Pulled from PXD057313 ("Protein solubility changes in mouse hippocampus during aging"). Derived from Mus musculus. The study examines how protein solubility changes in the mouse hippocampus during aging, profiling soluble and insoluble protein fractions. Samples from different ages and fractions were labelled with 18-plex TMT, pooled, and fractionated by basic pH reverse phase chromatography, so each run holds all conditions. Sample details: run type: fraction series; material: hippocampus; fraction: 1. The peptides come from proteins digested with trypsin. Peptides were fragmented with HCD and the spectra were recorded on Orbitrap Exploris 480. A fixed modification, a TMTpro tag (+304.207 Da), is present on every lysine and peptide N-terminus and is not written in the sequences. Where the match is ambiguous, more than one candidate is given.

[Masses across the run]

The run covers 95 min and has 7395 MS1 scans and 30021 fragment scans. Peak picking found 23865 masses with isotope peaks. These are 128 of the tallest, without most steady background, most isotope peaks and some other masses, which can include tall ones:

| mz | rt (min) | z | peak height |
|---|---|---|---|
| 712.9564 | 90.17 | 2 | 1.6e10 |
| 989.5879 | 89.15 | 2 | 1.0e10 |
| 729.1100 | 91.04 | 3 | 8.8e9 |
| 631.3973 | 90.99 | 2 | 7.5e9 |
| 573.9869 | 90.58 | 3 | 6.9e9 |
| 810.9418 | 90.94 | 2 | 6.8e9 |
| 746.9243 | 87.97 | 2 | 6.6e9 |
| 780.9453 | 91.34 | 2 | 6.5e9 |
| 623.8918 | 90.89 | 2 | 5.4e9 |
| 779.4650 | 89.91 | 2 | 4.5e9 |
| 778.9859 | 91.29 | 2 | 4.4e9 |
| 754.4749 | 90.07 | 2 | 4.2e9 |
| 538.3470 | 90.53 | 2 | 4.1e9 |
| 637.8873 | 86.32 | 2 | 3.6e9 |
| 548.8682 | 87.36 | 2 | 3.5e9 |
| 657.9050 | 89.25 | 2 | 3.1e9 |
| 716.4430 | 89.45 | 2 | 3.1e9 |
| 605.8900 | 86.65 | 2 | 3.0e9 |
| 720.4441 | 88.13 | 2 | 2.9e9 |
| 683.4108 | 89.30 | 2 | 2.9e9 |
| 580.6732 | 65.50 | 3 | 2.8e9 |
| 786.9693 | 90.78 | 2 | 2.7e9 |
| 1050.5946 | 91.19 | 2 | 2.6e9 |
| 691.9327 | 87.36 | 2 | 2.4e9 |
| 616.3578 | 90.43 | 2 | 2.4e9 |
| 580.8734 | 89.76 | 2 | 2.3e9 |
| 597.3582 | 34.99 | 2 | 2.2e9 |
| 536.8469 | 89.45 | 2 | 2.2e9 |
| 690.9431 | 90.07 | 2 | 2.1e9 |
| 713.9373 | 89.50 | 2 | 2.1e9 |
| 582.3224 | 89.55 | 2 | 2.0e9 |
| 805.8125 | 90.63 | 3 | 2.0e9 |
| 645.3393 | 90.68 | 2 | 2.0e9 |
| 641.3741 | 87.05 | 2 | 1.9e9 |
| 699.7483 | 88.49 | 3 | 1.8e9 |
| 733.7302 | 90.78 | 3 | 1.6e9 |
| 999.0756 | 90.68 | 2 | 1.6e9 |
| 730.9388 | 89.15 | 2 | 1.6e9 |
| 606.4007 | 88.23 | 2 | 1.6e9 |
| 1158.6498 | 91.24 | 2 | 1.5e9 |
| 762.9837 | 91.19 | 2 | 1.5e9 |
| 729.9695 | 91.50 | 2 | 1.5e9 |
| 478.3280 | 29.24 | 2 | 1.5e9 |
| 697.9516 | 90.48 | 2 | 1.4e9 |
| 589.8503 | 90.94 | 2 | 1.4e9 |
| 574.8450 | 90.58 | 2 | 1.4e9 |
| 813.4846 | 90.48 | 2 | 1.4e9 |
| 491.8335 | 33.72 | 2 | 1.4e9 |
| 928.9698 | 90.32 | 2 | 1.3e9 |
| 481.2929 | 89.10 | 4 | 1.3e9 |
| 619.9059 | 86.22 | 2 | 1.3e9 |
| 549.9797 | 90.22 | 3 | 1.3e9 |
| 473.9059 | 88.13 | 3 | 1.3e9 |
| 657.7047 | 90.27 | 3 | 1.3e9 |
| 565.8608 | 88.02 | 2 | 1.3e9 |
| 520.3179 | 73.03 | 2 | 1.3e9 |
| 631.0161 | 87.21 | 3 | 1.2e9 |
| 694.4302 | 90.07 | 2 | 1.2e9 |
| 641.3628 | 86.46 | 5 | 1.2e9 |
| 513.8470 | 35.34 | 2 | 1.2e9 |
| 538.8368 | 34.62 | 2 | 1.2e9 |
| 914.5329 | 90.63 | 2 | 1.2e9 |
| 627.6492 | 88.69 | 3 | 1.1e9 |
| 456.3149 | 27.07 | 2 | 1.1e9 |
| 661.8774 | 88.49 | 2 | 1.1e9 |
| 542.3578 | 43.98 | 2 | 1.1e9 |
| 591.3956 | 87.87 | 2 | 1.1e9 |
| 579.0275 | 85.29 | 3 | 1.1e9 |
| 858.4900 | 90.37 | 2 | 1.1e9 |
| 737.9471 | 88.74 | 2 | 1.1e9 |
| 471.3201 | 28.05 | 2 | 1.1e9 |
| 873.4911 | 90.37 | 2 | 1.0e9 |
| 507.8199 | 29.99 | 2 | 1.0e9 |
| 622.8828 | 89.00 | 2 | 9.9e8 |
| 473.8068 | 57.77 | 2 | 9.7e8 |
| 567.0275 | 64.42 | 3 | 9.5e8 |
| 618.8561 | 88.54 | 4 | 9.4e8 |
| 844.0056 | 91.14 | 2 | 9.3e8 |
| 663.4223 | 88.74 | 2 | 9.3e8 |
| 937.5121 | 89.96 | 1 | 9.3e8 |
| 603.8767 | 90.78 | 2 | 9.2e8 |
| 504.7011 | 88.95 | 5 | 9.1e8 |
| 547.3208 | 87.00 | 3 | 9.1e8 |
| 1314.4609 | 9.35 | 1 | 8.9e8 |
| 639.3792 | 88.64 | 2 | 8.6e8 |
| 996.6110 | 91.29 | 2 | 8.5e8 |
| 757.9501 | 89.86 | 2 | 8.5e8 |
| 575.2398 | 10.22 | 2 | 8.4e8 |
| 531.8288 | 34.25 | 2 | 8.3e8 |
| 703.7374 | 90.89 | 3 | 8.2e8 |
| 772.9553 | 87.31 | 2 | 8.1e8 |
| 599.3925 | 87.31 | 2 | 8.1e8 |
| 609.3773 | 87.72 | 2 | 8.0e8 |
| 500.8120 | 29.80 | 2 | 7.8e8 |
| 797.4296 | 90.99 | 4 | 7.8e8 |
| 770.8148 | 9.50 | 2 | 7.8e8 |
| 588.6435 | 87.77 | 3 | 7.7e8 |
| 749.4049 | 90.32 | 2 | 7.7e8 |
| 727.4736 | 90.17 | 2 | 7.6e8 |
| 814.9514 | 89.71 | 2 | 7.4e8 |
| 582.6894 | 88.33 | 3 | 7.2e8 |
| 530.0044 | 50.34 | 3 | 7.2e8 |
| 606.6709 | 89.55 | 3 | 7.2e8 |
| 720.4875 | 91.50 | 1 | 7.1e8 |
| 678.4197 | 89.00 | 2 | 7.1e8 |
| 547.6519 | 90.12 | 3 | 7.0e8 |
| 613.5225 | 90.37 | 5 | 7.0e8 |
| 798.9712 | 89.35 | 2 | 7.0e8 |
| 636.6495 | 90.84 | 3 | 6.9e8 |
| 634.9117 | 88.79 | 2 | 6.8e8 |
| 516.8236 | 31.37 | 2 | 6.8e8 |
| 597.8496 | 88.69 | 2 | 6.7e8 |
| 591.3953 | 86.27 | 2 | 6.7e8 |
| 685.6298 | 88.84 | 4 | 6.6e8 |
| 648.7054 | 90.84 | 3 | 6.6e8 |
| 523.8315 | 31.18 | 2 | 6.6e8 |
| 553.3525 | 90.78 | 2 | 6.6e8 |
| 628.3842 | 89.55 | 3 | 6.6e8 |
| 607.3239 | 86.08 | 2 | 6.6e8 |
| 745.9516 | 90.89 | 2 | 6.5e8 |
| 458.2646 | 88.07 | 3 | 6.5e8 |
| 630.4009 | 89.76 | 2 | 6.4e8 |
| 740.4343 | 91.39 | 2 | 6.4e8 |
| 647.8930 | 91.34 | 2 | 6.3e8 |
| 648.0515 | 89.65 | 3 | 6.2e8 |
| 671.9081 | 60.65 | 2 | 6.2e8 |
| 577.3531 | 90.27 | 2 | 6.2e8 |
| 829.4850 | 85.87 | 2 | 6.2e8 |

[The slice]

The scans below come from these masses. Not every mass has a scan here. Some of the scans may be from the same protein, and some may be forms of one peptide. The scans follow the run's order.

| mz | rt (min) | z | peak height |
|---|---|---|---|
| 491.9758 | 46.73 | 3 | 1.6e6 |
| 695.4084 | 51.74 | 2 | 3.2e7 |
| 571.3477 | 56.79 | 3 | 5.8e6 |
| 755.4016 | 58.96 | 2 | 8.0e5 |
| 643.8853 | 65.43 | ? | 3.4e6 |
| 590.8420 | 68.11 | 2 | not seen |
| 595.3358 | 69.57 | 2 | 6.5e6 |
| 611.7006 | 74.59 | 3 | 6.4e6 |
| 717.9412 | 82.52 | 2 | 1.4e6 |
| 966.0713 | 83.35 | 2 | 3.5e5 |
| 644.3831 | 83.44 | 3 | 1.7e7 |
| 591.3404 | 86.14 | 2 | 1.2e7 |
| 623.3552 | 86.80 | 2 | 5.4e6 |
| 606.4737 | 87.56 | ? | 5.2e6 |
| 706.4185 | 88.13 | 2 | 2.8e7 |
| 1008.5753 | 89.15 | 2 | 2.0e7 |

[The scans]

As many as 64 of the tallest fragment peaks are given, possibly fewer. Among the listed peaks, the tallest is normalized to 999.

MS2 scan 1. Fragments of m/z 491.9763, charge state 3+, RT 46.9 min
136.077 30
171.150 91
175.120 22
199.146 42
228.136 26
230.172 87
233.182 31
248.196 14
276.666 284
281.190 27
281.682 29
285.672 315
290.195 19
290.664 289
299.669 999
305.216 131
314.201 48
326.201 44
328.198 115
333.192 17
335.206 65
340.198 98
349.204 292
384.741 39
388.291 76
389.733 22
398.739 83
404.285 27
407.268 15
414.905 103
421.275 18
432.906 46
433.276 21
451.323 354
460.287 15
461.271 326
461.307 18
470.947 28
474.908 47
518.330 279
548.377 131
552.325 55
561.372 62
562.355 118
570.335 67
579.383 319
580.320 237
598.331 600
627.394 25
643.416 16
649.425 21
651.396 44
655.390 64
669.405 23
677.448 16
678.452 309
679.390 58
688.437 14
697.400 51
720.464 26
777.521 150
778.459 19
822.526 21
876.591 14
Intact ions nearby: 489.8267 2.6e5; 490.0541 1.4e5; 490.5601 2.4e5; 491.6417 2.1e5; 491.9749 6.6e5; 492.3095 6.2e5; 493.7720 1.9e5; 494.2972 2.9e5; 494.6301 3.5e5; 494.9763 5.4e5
Matched peaks: 451.323: y1; 579.383: y2; 290.195: y2 2+; 678.452: y3; 777.521: y4; 697.400: b4; 349.204: b4 2+; 398.739: b5 2+; 561.372: y2-H2O; 562.355: y2-NH3; 281.682: y2-NH3 2+; 679.390: b4-H2O; 340.198: b4-H2O 2+; 778.459: b5-H2O; 389.733: b5-H2O 2+; 669.405: a4; 305.216: cleaved tag
Best candidate: ASHPVVQK
Chance of being right: 0.95
From: Midasin (Mdn1, A2ANY6)

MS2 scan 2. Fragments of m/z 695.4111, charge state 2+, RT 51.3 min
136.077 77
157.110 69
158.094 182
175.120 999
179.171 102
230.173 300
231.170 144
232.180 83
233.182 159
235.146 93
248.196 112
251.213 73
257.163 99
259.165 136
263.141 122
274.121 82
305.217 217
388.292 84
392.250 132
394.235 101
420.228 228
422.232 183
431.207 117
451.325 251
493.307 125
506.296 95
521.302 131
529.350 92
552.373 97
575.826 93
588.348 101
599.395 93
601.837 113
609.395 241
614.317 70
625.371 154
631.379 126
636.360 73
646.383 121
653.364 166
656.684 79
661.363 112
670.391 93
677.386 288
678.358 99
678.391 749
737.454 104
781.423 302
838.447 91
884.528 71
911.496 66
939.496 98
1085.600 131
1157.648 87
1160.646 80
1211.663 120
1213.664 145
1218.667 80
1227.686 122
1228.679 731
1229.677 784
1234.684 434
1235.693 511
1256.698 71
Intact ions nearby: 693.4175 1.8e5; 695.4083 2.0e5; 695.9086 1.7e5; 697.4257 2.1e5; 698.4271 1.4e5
Matched peaks: 451.325: y1; 552.373: y2; 609.395: y3; 737.454: y4; 884.528: y5; 392.250: b1; 506.296: b2; 653.364: b3; 781.423: b4; 838.447: b5; 939.496: b6; 625.371: a3; 911.496: a6; 305.217: cleaved tag
Best candidate: SNFQGTK
Chance of being right: 0.95
From: Melanoma-associated antigen H1 (Mageh1, Q9NWG9)

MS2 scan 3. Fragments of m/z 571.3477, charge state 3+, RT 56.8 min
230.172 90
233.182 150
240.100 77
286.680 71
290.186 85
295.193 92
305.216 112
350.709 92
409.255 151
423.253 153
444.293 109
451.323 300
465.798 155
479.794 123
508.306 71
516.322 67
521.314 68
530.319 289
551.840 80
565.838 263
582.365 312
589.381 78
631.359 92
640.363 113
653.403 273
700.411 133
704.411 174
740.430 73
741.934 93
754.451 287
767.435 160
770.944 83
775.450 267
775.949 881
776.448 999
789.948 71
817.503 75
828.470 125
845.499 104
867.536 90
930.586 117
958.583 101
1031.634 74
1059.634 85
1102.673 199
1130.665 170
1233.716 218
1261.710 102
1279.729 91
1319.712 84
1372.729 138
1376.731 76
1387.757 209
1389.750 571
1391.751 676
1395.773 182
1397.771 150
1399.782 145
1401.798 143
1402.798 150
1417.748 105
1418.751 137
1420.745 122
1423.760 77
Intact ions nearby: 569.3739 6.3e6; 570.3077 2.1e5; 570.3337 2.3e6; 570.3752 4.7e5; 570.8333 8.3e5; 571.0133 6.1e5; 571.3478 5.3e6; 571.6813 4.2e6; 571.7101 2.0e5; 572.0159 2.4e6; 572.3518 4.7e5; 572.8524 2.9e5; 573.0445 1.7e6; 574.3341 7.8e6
Matched peaks: 451.323: y1; 582.365: y2; 653.403: y3; 754.451: y4; 867.536: y5; 589.381: b2; 295.193: b2 2+; 845.499: b4; 423.253: b4 2+; 958.583: b5; 479.794: b5 2+; 1059.634: b6; 530.319: b6 2+; 1130.665: b7; 565.838: b7 2+; 1261.710: b8; 631.359: b8 2+; 286.680: b2-NH3 2+; 700.411: b3-NH3; 350.709: b3-NH3 2+; 828.470: b4-NH3; 521.314: b6-H2O 2+; 817.503: a4; 930.586: a5; 1031.634: a6; 1102.673: a7; 1233.716: a8; 305.216: cleaved tag
Best candidate: RQQQLTAMK
Chance of being right: 0.99
From: Myosin-9 (Myh9, Q8VDD5) (or a close relative)

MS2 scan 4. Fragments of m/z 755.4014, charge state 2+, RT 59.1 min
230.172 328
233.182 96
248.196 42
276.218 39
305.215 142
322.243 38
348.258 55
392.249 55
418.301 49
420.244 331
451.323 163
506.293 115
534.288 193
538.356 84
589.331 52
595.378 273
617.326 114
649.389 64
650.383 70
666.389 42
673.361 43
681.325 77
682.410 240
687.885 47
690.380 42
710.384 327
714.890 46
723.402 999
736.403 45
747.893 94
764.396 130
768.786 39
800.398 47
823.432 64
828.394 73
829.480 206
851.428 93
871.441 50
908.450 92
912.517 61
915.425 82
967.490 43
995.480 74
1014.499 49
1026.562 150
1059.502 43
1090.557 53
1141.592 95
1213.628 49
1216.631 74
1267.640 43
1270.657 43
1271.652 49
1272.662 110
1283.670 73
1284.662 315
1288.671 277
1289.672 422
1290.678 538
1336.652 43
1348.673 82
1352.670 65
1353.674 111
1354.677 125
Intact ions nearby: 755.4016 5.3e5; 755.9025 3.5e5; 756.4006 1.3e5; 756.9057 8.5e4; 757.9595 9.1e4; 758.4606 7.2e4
Matched peaks: 451.323: y1; 538.356: y2; 595.378: y3; 682.410: y4; 829.480: y5; 1090.557: y7; 420.244: b1; 534.288: b2; 681.325: b3; 828.394: b4; 915.425: b5; 912.517: y6-CH4SO; 1026.562: y7-CH4SO; 617.326: b3-CH4SO; 764.396: b4-CH4SO; 851.428: b5-CH4SO; 908.450: b6-CH4SO; 995.480: b7-CH4SO; 392.249: a1; 506.293: a2; 800.398: a4; 723.402: prec-CH4SO 2+; 305.215: cleaved tag
Best candidate: DNM[Oxidation]FSGSK
Chance of being right: 0.99
From: Glucose-6-phosphate isomerase (Gpi, P06745)

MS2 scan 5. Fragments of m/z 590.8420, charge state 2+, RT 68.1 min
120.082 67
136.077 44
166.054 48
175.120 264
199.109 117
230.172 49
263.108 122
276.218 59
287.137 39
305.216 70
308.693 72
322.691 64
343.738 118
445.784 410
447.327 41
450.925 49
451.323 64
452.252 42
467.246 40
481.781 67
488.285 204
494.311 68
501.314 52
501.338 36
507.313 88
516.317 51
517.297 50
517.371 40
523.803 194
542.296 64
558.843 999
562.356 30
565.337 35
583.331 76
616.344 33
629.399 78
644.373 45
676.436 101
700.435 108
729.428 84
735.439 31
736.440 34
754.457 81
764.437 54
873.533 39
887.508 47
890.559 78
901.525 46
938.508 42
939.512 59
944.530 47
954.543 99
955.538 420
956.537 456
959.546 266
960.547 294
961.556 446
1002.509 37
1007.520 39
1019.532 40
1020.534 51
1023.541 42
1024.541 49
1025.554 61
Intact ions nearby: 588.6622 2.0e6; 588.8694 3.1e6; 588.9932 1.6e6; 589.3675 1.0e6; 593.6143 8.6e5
Matched peaks: 175.120: y1; 488.285: y4; 616.344: y5; 729.428: y6; 452.252: b1; 565.337: b2; 764.437: b4; 287.137: y2-NH3; 501.338: b2-CH4SO; 629.399: b3-CH4SO; 700.435: b4-CH4SO; 736.440: a4; 558.843: prec-CH4SO 2+; 305.216: cleaved tag
Best candidate: M[Oxidation]LQALER
Chance of being right: 0.90
From: Protein SCAI (Scai, Q8C8N2)

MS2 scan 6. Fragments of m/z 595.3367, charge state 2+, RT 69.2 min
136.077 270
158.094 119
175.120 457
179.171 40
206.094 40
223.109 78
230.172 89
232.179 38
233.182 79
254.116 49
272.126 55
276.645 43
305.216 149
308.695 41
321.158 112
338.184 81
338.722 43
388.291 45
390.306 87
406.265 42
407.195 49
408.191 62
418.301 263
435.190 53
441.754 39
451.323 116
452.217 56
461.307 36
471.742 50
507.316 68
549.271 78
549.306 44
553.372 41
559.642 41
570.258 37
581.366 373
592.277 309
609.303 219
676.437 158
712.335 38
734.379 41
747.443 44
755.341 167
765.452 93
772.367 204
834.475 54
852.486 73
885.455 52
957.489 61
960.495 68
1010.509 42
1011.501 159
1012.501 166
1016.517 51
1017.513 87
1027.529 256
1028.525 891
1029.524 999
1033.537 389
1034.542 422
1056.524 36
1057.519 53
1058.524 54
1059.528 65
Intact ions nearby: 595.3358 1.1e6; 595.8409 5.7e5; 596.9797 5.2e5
Matched peaks: 175.120: y1; 338.184: y2; 609.303: y5; 772.367: y6; 418.301: b1; 581.366: b2; 765.452: b4; 852.486: b5; 158.094: y1-NH3; 321.158: y2-NH3; 408.191: y3-NH3; 592.277: y5-NH3; 755.341: y6-NH3; 747.443: b4-H2O; 834.475: b5-H2O; 390.306: a1; 553.372: a2; 254.116: int PSS-H2O; 272.126: int PSS; 435.190: int YPSS; 136.077: imm. Y; 305.216: cleaved tag
Best candidate: IYPSSYR
Chance of being right: 0.99
From: 1-phosphatidylinositol 4,5-bisphosphate phosphodiesterase eta-2 (Plch2, A2AP18)

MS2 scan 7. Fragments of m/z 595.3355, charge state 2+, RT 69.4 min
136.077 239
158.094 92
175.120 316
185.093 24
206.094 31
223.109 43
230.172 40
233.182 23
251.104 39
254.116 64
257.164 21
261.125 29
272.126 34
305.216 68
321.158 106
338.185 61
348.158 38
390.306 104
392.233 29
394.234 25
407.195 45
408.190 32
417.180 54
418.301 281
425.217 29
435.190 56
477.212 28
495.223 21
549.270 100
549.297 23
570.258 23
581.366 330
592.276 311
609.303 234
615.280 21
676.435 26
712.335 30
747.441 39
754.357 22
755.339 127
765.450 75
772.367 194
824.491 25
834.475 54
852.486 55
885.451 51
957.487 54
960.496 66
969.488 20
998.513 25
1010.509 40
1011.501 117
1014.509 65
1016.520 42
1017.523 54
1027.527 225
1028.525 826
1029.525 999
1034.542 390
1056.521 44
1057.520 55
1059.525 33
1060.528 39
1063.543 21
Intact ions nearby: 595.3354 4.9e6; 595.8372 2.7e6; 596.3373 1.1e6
The same precursor as scan 6 and at about the same time. Recurring here: scan 6's b1, b2, b4, b5, y1, y2, y5 and y6.
Matched peaks: 175.120: y1; 338.185: y2; 425.217: y3; 609.303: y5; 772.367: y6; 418.301: b1; 581.366: b2; 765.450: b4; 852.486: b5; 158.094: y1-NH3; 321.158: y2-NH3; 408.190: y3-NH3; 495.223: y4-NH3; 592.276: y5-NH3; 754.357: y6-H2O; 755.339: y6-NH3; 747.441: b4-H2O; 834.475: b5-H2O; 390.306: a1; 824.491: a5; 254.116: int PSS-H2O; 272.126: int PSS; 348.158: int YPS; 435.190: int YPSS; 136.077: imm. Y; 305.216: cleaved tag
Best candidate: IYPSSYR
Chance of being right: 0.99
From: 1-phosphatidylinositol 4,5-bisphosphate phosphodiesterase eta-2 (Plch2, A2AP18)

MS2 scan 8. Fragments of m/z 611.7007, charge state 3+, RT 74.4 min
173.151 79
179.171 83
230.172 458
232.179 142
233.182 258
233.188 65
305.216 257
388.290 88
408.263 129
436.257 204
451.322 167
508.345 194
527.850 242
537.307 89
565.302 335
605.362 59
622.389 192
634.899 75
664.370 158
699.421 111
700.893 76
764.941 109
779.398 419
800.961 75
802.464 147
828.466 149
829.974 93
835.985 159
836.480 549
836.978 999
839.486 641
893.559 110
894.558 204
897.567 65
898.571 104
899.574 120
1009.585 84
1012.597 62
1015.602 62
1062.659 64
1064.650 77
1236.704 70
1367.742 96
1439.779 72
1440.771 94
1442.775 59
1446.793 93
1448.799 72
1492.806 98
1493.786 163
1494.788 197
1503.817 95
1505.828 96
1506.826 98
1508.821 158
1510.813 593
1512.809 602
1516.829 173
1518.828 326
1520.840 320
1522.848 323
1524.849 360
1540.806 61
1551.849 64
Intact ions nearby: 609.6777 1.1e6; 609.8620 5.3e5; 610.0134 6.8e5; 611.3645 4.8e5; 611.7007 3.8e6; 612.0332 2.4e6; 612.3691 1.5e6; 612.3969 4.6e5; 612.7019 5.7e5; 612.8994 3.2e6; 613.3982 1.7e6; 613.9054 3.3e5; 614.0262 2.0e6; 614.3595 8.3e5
Matched peaks: 451.322: y1; 508.345: y2; 622.389: y3; 527.850: y4 2+; 634.899: y6 2+; 699.421: y7 2+; 436.257: b1; 565.302: b2; 664.370: b3; 779.398: b4; 605.362: y3-NH3; 408.263: a1; 537.307: a2; 305.216: cleaved tag
Best candidate: MEVDKNGK
Chance of being right: 0.99
From: Versican core protein (Vcan, Q62059)

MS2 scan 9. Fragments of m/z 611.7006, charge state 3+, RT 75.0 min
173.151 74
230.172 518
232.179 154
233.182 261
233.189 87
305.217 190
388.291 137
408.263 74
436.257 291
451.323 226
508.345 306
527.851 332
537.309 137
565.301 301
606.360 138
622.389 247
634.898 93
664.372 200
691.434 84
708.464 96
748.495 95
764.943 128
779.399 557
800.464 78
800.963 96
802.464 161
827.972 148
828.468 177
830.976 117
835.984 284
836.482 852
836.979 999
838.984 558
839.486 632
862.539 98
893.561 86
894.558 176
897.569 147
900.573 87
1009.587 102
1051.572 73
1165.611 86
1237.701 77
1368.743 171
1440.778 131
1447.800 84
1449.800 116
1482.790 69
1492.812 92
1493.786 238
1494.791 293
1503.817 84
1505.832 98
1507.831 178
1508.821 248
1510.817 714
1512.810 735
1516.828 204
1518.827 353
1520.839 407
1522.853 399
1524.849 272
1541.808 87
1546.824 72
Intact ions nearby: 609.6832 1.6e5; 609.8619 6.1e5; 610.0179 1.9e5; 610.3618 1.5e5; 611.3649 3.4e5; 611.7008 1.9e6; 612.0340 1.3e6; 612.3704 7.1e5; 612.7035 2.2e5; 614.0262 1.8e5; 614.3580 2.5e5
Same precursor as scan 8. The peaks in common include that scan's b2, b3, b4, y1, y2, y3, y4 2+ and y6 2+.
Matched peaks: 451.323: y1; 508.345: y2; 622.389: y3; 527.851: y4 2+; 634.898: y6 2+; 436.257: b1; 565.301: b2; 664.372: b3; 779.399: b4; 606.360: b5 2+; 408.263: a1; 537.309: a2; 305.217: cleaved tag
Best candidate: MEVDKNGK
Chance of being right: 0.99
From: Versican core protein (Vcan, Q62059)

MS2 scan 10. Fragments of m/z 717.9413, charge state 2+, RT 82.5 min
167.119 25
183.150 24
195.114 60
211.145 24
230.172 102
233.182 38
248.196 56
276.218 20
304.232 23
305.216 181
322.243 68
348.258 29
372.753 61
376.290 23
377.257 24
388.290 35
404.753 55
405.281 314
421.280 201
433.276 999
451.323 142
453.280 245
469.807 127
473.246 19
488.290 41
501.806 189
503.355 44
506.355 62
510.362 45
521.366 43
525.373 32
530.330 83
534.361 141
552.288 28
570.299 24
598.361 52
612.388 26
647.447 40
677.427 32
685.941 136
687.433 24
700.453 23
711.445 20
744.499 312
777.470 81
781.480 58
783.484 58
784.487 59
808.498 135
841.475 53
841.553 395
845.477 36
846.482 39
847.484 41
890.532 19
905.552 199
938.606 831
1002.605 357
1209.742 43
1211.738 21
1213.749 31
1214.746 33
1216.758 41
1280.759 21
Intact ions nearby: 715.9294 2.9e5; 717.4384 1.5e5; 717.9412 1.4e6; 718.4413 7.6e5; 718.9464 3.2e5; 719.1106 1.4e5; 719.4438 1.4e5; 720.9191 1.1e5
Matched peaks: 451.323: y1; 598.361: y2; 711.445: y3; 808.498: y4; 404.753: y4 2+; 905.552: y5; 453.280: y5 2+; 1002.605: y6; 501.806: y6 2+; 433.276: b1; 530.330: b2; 534.361: y2-CH4SO; 647.447: y3-CH4SO; 744.499: y4-CH4SO; 372.753: y4-CH4SO 2+; 841.553: y5-CH4SO; 421.280: y5-CH4SO 2+; 938.606: y6-CH4SO; 469.807: y6-CH4SO 2+; 405.281: a1; 685.941: prec-CH4SO 2+; 167.119: int PP-CO; 183.150: int PL-CO; 195.114: int PP; 211.145: int PL; 552.288: int PPPLM[Oxidation]; 305.216: cleaved tag
Best candidate: QPPPLM[Oxidation]K
Chance of being right: 0.99
From: Tumor protein p53-inducible protein 11 (Trp53i11, Q4QQM4)

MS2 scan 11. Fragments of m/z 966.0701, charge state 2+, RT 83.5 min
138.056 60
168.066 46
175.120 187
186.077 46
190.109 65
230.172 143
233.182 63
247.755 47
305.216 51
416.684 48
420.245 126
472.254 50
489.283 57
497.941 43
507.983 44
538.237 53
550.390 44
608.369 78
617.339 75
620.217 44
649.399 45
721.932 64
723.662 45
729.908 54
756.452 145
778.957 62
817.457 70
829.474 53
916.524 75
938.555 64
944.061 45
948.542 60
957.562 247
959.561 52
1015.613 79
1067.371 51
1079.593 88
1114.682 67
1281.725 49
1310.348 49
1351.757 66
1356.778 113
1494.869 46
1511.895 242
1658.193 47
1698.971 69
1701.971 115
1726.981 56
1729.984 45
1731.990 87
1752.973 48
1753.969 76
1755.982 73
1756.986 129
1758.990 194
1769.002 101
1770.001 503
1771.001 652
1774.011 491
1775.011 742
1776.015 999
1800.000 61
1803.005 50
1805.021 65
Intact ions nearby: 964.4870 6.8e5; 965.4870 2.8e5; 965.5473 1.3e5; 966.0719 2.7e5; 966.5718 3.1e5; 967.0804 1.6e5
Matched peaks: 175.120: y1; 489.283: y4; 617.339: y5; 817.457: y7; 916.524: y8; 1079.593: y9; 1511.895: y10; 756.452: y10 2+; 420.245: b1; 1015.613: b3; 1114.682: b4; 608.369: b5 2+; 721.932: b7 2+; 778.957: b8 2+; 829.474: b9 2+; 472.254: y4-NH3; 1494.869: y10-NH3; 957.562: prec-NH3 2+; 305.216: cleaved tag
Best candidate: DKYVTVQNTVR
Chance of being right: 0.99
From: Acyl-coenzyme A thioesterase 9, mitochondrial (Acot9, Q9R0X4) (or a close relative)

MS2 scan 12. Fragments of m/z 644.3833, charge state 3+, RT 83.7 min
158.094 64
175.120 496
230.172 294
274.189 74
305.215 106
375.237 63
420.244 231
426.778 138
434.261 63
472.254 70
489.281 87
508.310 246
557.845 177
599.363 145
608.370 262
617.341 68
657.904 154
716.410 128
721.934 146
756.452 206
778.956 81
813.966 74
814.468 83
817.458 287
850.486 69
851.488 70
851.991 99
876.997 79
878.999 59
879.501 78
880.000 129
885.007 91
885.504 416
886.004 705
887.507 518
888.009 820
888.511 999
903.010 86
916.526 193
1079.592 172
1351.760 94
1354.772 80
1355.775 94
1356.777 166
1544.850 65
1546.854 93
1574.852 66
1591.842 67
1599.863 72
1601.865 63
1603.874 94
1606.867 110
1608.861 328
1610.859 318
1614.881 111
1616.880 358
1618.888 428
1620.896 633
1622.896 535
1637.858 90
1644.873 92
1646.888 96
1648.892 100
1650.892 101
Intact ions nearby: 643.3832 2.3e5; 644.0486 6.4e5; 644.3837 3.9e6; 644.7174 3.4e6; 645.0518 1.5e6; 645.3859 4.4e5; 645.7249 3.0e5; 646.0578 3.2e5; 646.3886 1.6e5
The same neutral mass as scan 11, in a different charge state and at about the same time. Recurring here: scan 11's b8 2+, y1, y4, y5, y7, y8, y9 and y10 2+.
Matched peaks: 175.120: y1; 274.189: y2; 375.237: y3; 489.281: y4; 617.341: y5; 716.410: y6; 817.458: y7; 916.526: y8; 1079.592: y9; 756.452: y10 2+; 420.244: b1; 426.778: b2 2+; 508.310: b3 2+; 557.845: b4 2+; 608.370: b5 2+; 657.904: b6 2+; 721.934: b7 2+; 778.956: b8 2+; 158.094: y1-NH3; 472.254: y4-NH3; 599.363: b5-H2O 2+; 305.215: cleaved tag
Best candidate: DKYVTVQNTVR
Chance of being right: 0.99
From: Acyl-coenzyme A thioesterase 9, mitochondrial (Acot9, Q9R0X4) (or a close relative)

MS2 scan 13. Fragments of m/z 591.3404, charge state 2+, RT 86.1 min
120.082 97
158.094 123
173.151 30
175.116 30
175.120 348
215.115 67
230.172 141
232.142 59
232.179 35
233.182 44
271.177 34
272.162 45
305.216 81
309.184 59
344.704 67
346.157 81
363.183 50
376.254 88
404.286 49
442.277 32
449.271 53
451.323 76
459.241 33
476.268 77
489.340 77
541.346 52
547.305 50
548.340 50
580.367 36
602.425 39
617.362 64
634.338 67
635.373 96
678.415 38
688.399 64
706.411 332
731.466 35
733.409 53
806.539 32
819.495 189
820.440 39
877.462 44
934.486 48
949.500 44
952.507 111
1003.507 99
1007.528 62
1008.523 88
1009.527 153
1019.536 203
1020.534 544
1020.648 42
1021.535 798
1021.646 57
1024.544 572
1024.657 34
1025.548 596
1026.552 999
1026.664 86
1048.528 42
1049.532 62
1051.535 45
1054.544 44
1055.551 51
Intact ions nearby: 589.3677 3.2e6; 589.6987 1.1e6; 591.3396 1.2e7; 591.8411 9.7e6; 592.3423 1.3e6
Matched peaks: 175.120: y1; 232.142: y2; 363.183: y3; 476.268: y4; 547.305: y5; 634.338: y6; 733.409: y7; 820.440: y8; 449.271: b2; 548.340: b3; 635.373: b4; 706.411: b5; 819.495: b6; 158.094: y1-NH3; 215.115: y2-NH3; 346.157: y3-NH3; 459.241: y4-NH3; 617.362: b4-H2O; 688.399: b5-H2O; 678.415: a5; 272.162: int SAL; 305.216: cleaved tag
Best candidate: GSVSALMGR
Chance of being right: 0.99
From: Cullin-4A (Cul4a, Q3TCH7)

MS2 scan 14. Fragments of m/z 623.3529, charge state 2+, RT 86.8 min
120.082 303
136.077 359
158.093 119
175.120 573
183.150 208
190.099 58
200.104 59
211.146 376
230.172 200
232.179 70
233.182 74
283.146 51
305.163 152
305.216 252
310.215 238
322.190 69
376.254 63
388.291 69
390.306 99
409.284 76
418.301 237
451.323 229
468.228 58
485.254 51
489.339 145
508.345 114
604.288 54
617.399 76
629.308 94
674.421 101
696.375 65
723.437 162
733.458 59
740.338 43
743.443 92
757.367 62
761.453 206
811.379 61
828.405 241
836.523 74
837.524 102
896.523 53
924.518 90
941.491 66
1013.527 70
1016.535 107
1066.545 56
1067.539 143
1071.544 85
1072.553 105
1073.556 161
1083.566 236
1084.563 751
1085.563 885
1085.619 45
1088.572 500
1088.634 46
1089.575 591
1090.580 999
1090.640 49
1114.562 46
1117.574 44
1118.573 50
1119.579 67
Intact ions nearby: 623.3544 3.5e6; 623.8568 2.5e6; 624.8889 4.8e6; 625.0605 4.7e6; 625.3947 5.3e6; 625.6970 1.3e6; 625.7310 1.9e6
Matched peaks: 175.120: y1; 322.190: y2; 485.254: y3; 629.308: y5; 757.367: y6; 828.405: y7; 418.301: b1; 489.339: b2; 617.399: b3; 674.421: b4; 761.453: b5; 924.518: b6; 158.093: y1-NH3; 305.163: y2-NH3; 468.228: y3-NH3; 740.338: y6-NH3; 811.379: y7-NH3; 743.443: b5-H2O; 390.306: a1; 733.458: a5; 896.523: a6; 120.082: imm. F; 136.077: imm. Y; 305.216: cleaved tag
Best candidate: IAQGSYFR
Chance of being right: 0.99
From: Diacylglycerol kinase theta (Dgkq, Q6P5E8)

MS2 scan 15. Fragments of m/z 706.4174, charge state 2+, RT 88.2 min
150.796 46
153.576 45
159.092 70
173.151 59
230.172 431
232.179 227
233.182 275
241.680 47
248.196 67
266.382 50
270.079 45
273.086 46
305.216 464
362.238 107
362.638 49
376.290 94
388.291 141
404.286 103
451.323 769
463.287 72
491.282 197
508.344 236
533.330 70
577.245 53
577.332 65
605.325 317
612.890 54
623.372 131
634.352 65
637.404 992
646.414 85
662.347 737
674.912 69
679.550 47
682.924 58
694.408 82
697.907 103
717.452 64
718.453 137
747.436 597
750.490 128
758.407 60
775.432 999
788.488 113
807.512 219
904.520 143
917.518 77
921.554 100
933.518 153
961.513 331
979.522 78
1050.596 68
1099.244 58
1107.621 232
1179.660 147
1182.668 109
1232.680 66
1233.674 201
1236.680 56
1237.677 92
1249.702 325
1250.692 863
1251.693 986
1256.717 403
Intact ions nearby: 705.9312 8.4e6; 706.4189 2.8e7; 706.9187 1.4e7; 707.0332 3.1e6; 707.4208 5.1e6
Matched peaks: 451.323: y1; 637.404: y2; 750.490: y3; 807.512: y4; 921.554: y5; 1050.596: y6; 362.238: b1; 491.282: b2; 605.325: b3; 662.347: b4; 775.432: b5; 961.513: b6; 904.520: y5-NH3; 758.407: b5-NH3; 463.287: a2; 577.332: a3; 634.352: a4; 747.436: a5; 933.518: a6; 697.907: prec-NH3 2+; 159.092: imm. W; 305.216: cleaved tag
Best candidate: GENGIWK
Chance of being right: 0.99
From: PNMA family member 8B (Pnma8b, G3X9N3)

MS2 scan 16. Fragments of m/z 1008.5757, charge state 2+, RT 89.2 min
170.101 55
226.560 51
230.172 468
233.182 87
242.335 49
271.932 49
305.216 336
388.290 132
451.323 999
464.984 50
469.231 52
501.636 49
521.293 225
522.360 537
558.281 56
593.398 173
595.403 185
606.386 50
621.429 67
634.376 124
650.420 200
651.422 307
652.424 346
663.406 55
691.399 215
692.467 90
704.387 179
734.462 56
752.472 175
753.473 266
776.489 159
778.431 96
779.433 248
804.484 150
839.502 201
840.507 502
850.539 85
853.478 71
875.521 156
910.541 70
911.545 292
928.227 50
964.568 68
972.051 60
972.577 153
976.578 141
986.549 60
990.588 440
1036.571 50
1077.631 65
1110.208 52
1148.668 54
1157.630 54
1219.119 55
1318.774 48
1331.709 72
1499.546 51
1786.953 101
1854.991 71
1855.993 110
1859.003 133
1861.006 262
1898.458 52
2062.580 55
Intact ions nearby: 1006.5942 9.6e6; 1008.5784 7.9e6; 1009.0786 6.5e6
Matched peaks: 451.323: y1; 522.360: y2; 621.429: y3; 692.467: y4; 850.539: y6; 521.293: b2; 634.376: b3; 691.399: b4; 804.484: b5; 875.521: b6; 776.489: y5-NH3; 976.578: y8-H2O; 1077.631: y9-CH4SO; 1148.668: y10-CH4SO; 1318.774: y12-CH4SO; 606.386: a3; 663.406: a4; 305.216: cleaved tag
Best candidate: SEIGIAM[Oxidation]GSGTAVAK
Chance of being right: 0.99
From: Sarcoplasmic/endoplasmic reticulum calcium ATPase 2 (Atp2a2, O55143)

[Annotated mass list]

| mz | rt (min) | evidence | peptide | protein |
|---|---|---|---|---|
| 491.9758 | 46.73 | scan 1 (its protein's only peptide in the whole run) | ASHPVVQK | Mdn1 (rests on one peptide) |
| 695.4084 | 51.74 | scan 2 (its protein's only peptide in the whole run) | SNFQGTK | Mageh1 (rests on one peptide) |
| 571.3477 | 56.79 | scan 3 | RQQQLTAMK | Myh9 (or a close relative) |
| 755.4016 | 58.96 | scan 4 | DNM[Oxidation]FSGSK | Gpi |
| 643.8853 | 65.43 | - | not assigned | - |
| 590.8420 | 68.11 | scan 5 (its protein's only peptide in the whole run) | M[Oxidation]LQALER | Scai (rests on one peptide) |
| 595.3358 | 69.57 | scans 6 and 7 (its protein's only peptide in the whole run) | IYPSSYR | Plch2 (rests on one peptide) |
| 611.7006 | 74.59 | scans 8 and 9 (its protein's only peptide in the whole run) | MEVDKNGK | Vcan (rests on one peptide) |
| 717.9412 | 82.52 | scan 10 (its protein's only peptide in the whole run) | QPPPLM[Oxidation]K | Trp53i11 (rests on one peptide) |
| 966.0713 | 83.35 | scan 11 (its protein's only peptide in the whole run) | DKYVTVQNTVR | Acot9 (or a close relative) (rests on one peptide) |
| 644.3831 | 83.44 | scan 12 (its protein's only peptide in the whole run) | DKYVTVQNTVR | Acot9 (or a close relative) (rests on one peptide) |
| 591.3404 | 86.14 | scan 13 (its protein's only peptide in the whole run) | GSVSALMGR | Cul4a (rests on one peptide) |
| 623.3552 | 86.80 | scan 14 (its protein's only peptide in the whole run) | IAQGSYFR | Dgkq (rests on one peptide) |
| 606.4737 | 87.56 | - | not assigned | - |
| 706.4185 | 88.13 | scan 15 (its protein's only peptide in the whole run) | GENGIWK | Pnma8b (rests on one peptide) |
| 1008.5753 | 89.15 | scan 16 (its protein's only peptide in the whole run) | SEIGIAM[Oxidation]GSGTAVAK | Atp2a2 (rests on one peptide) |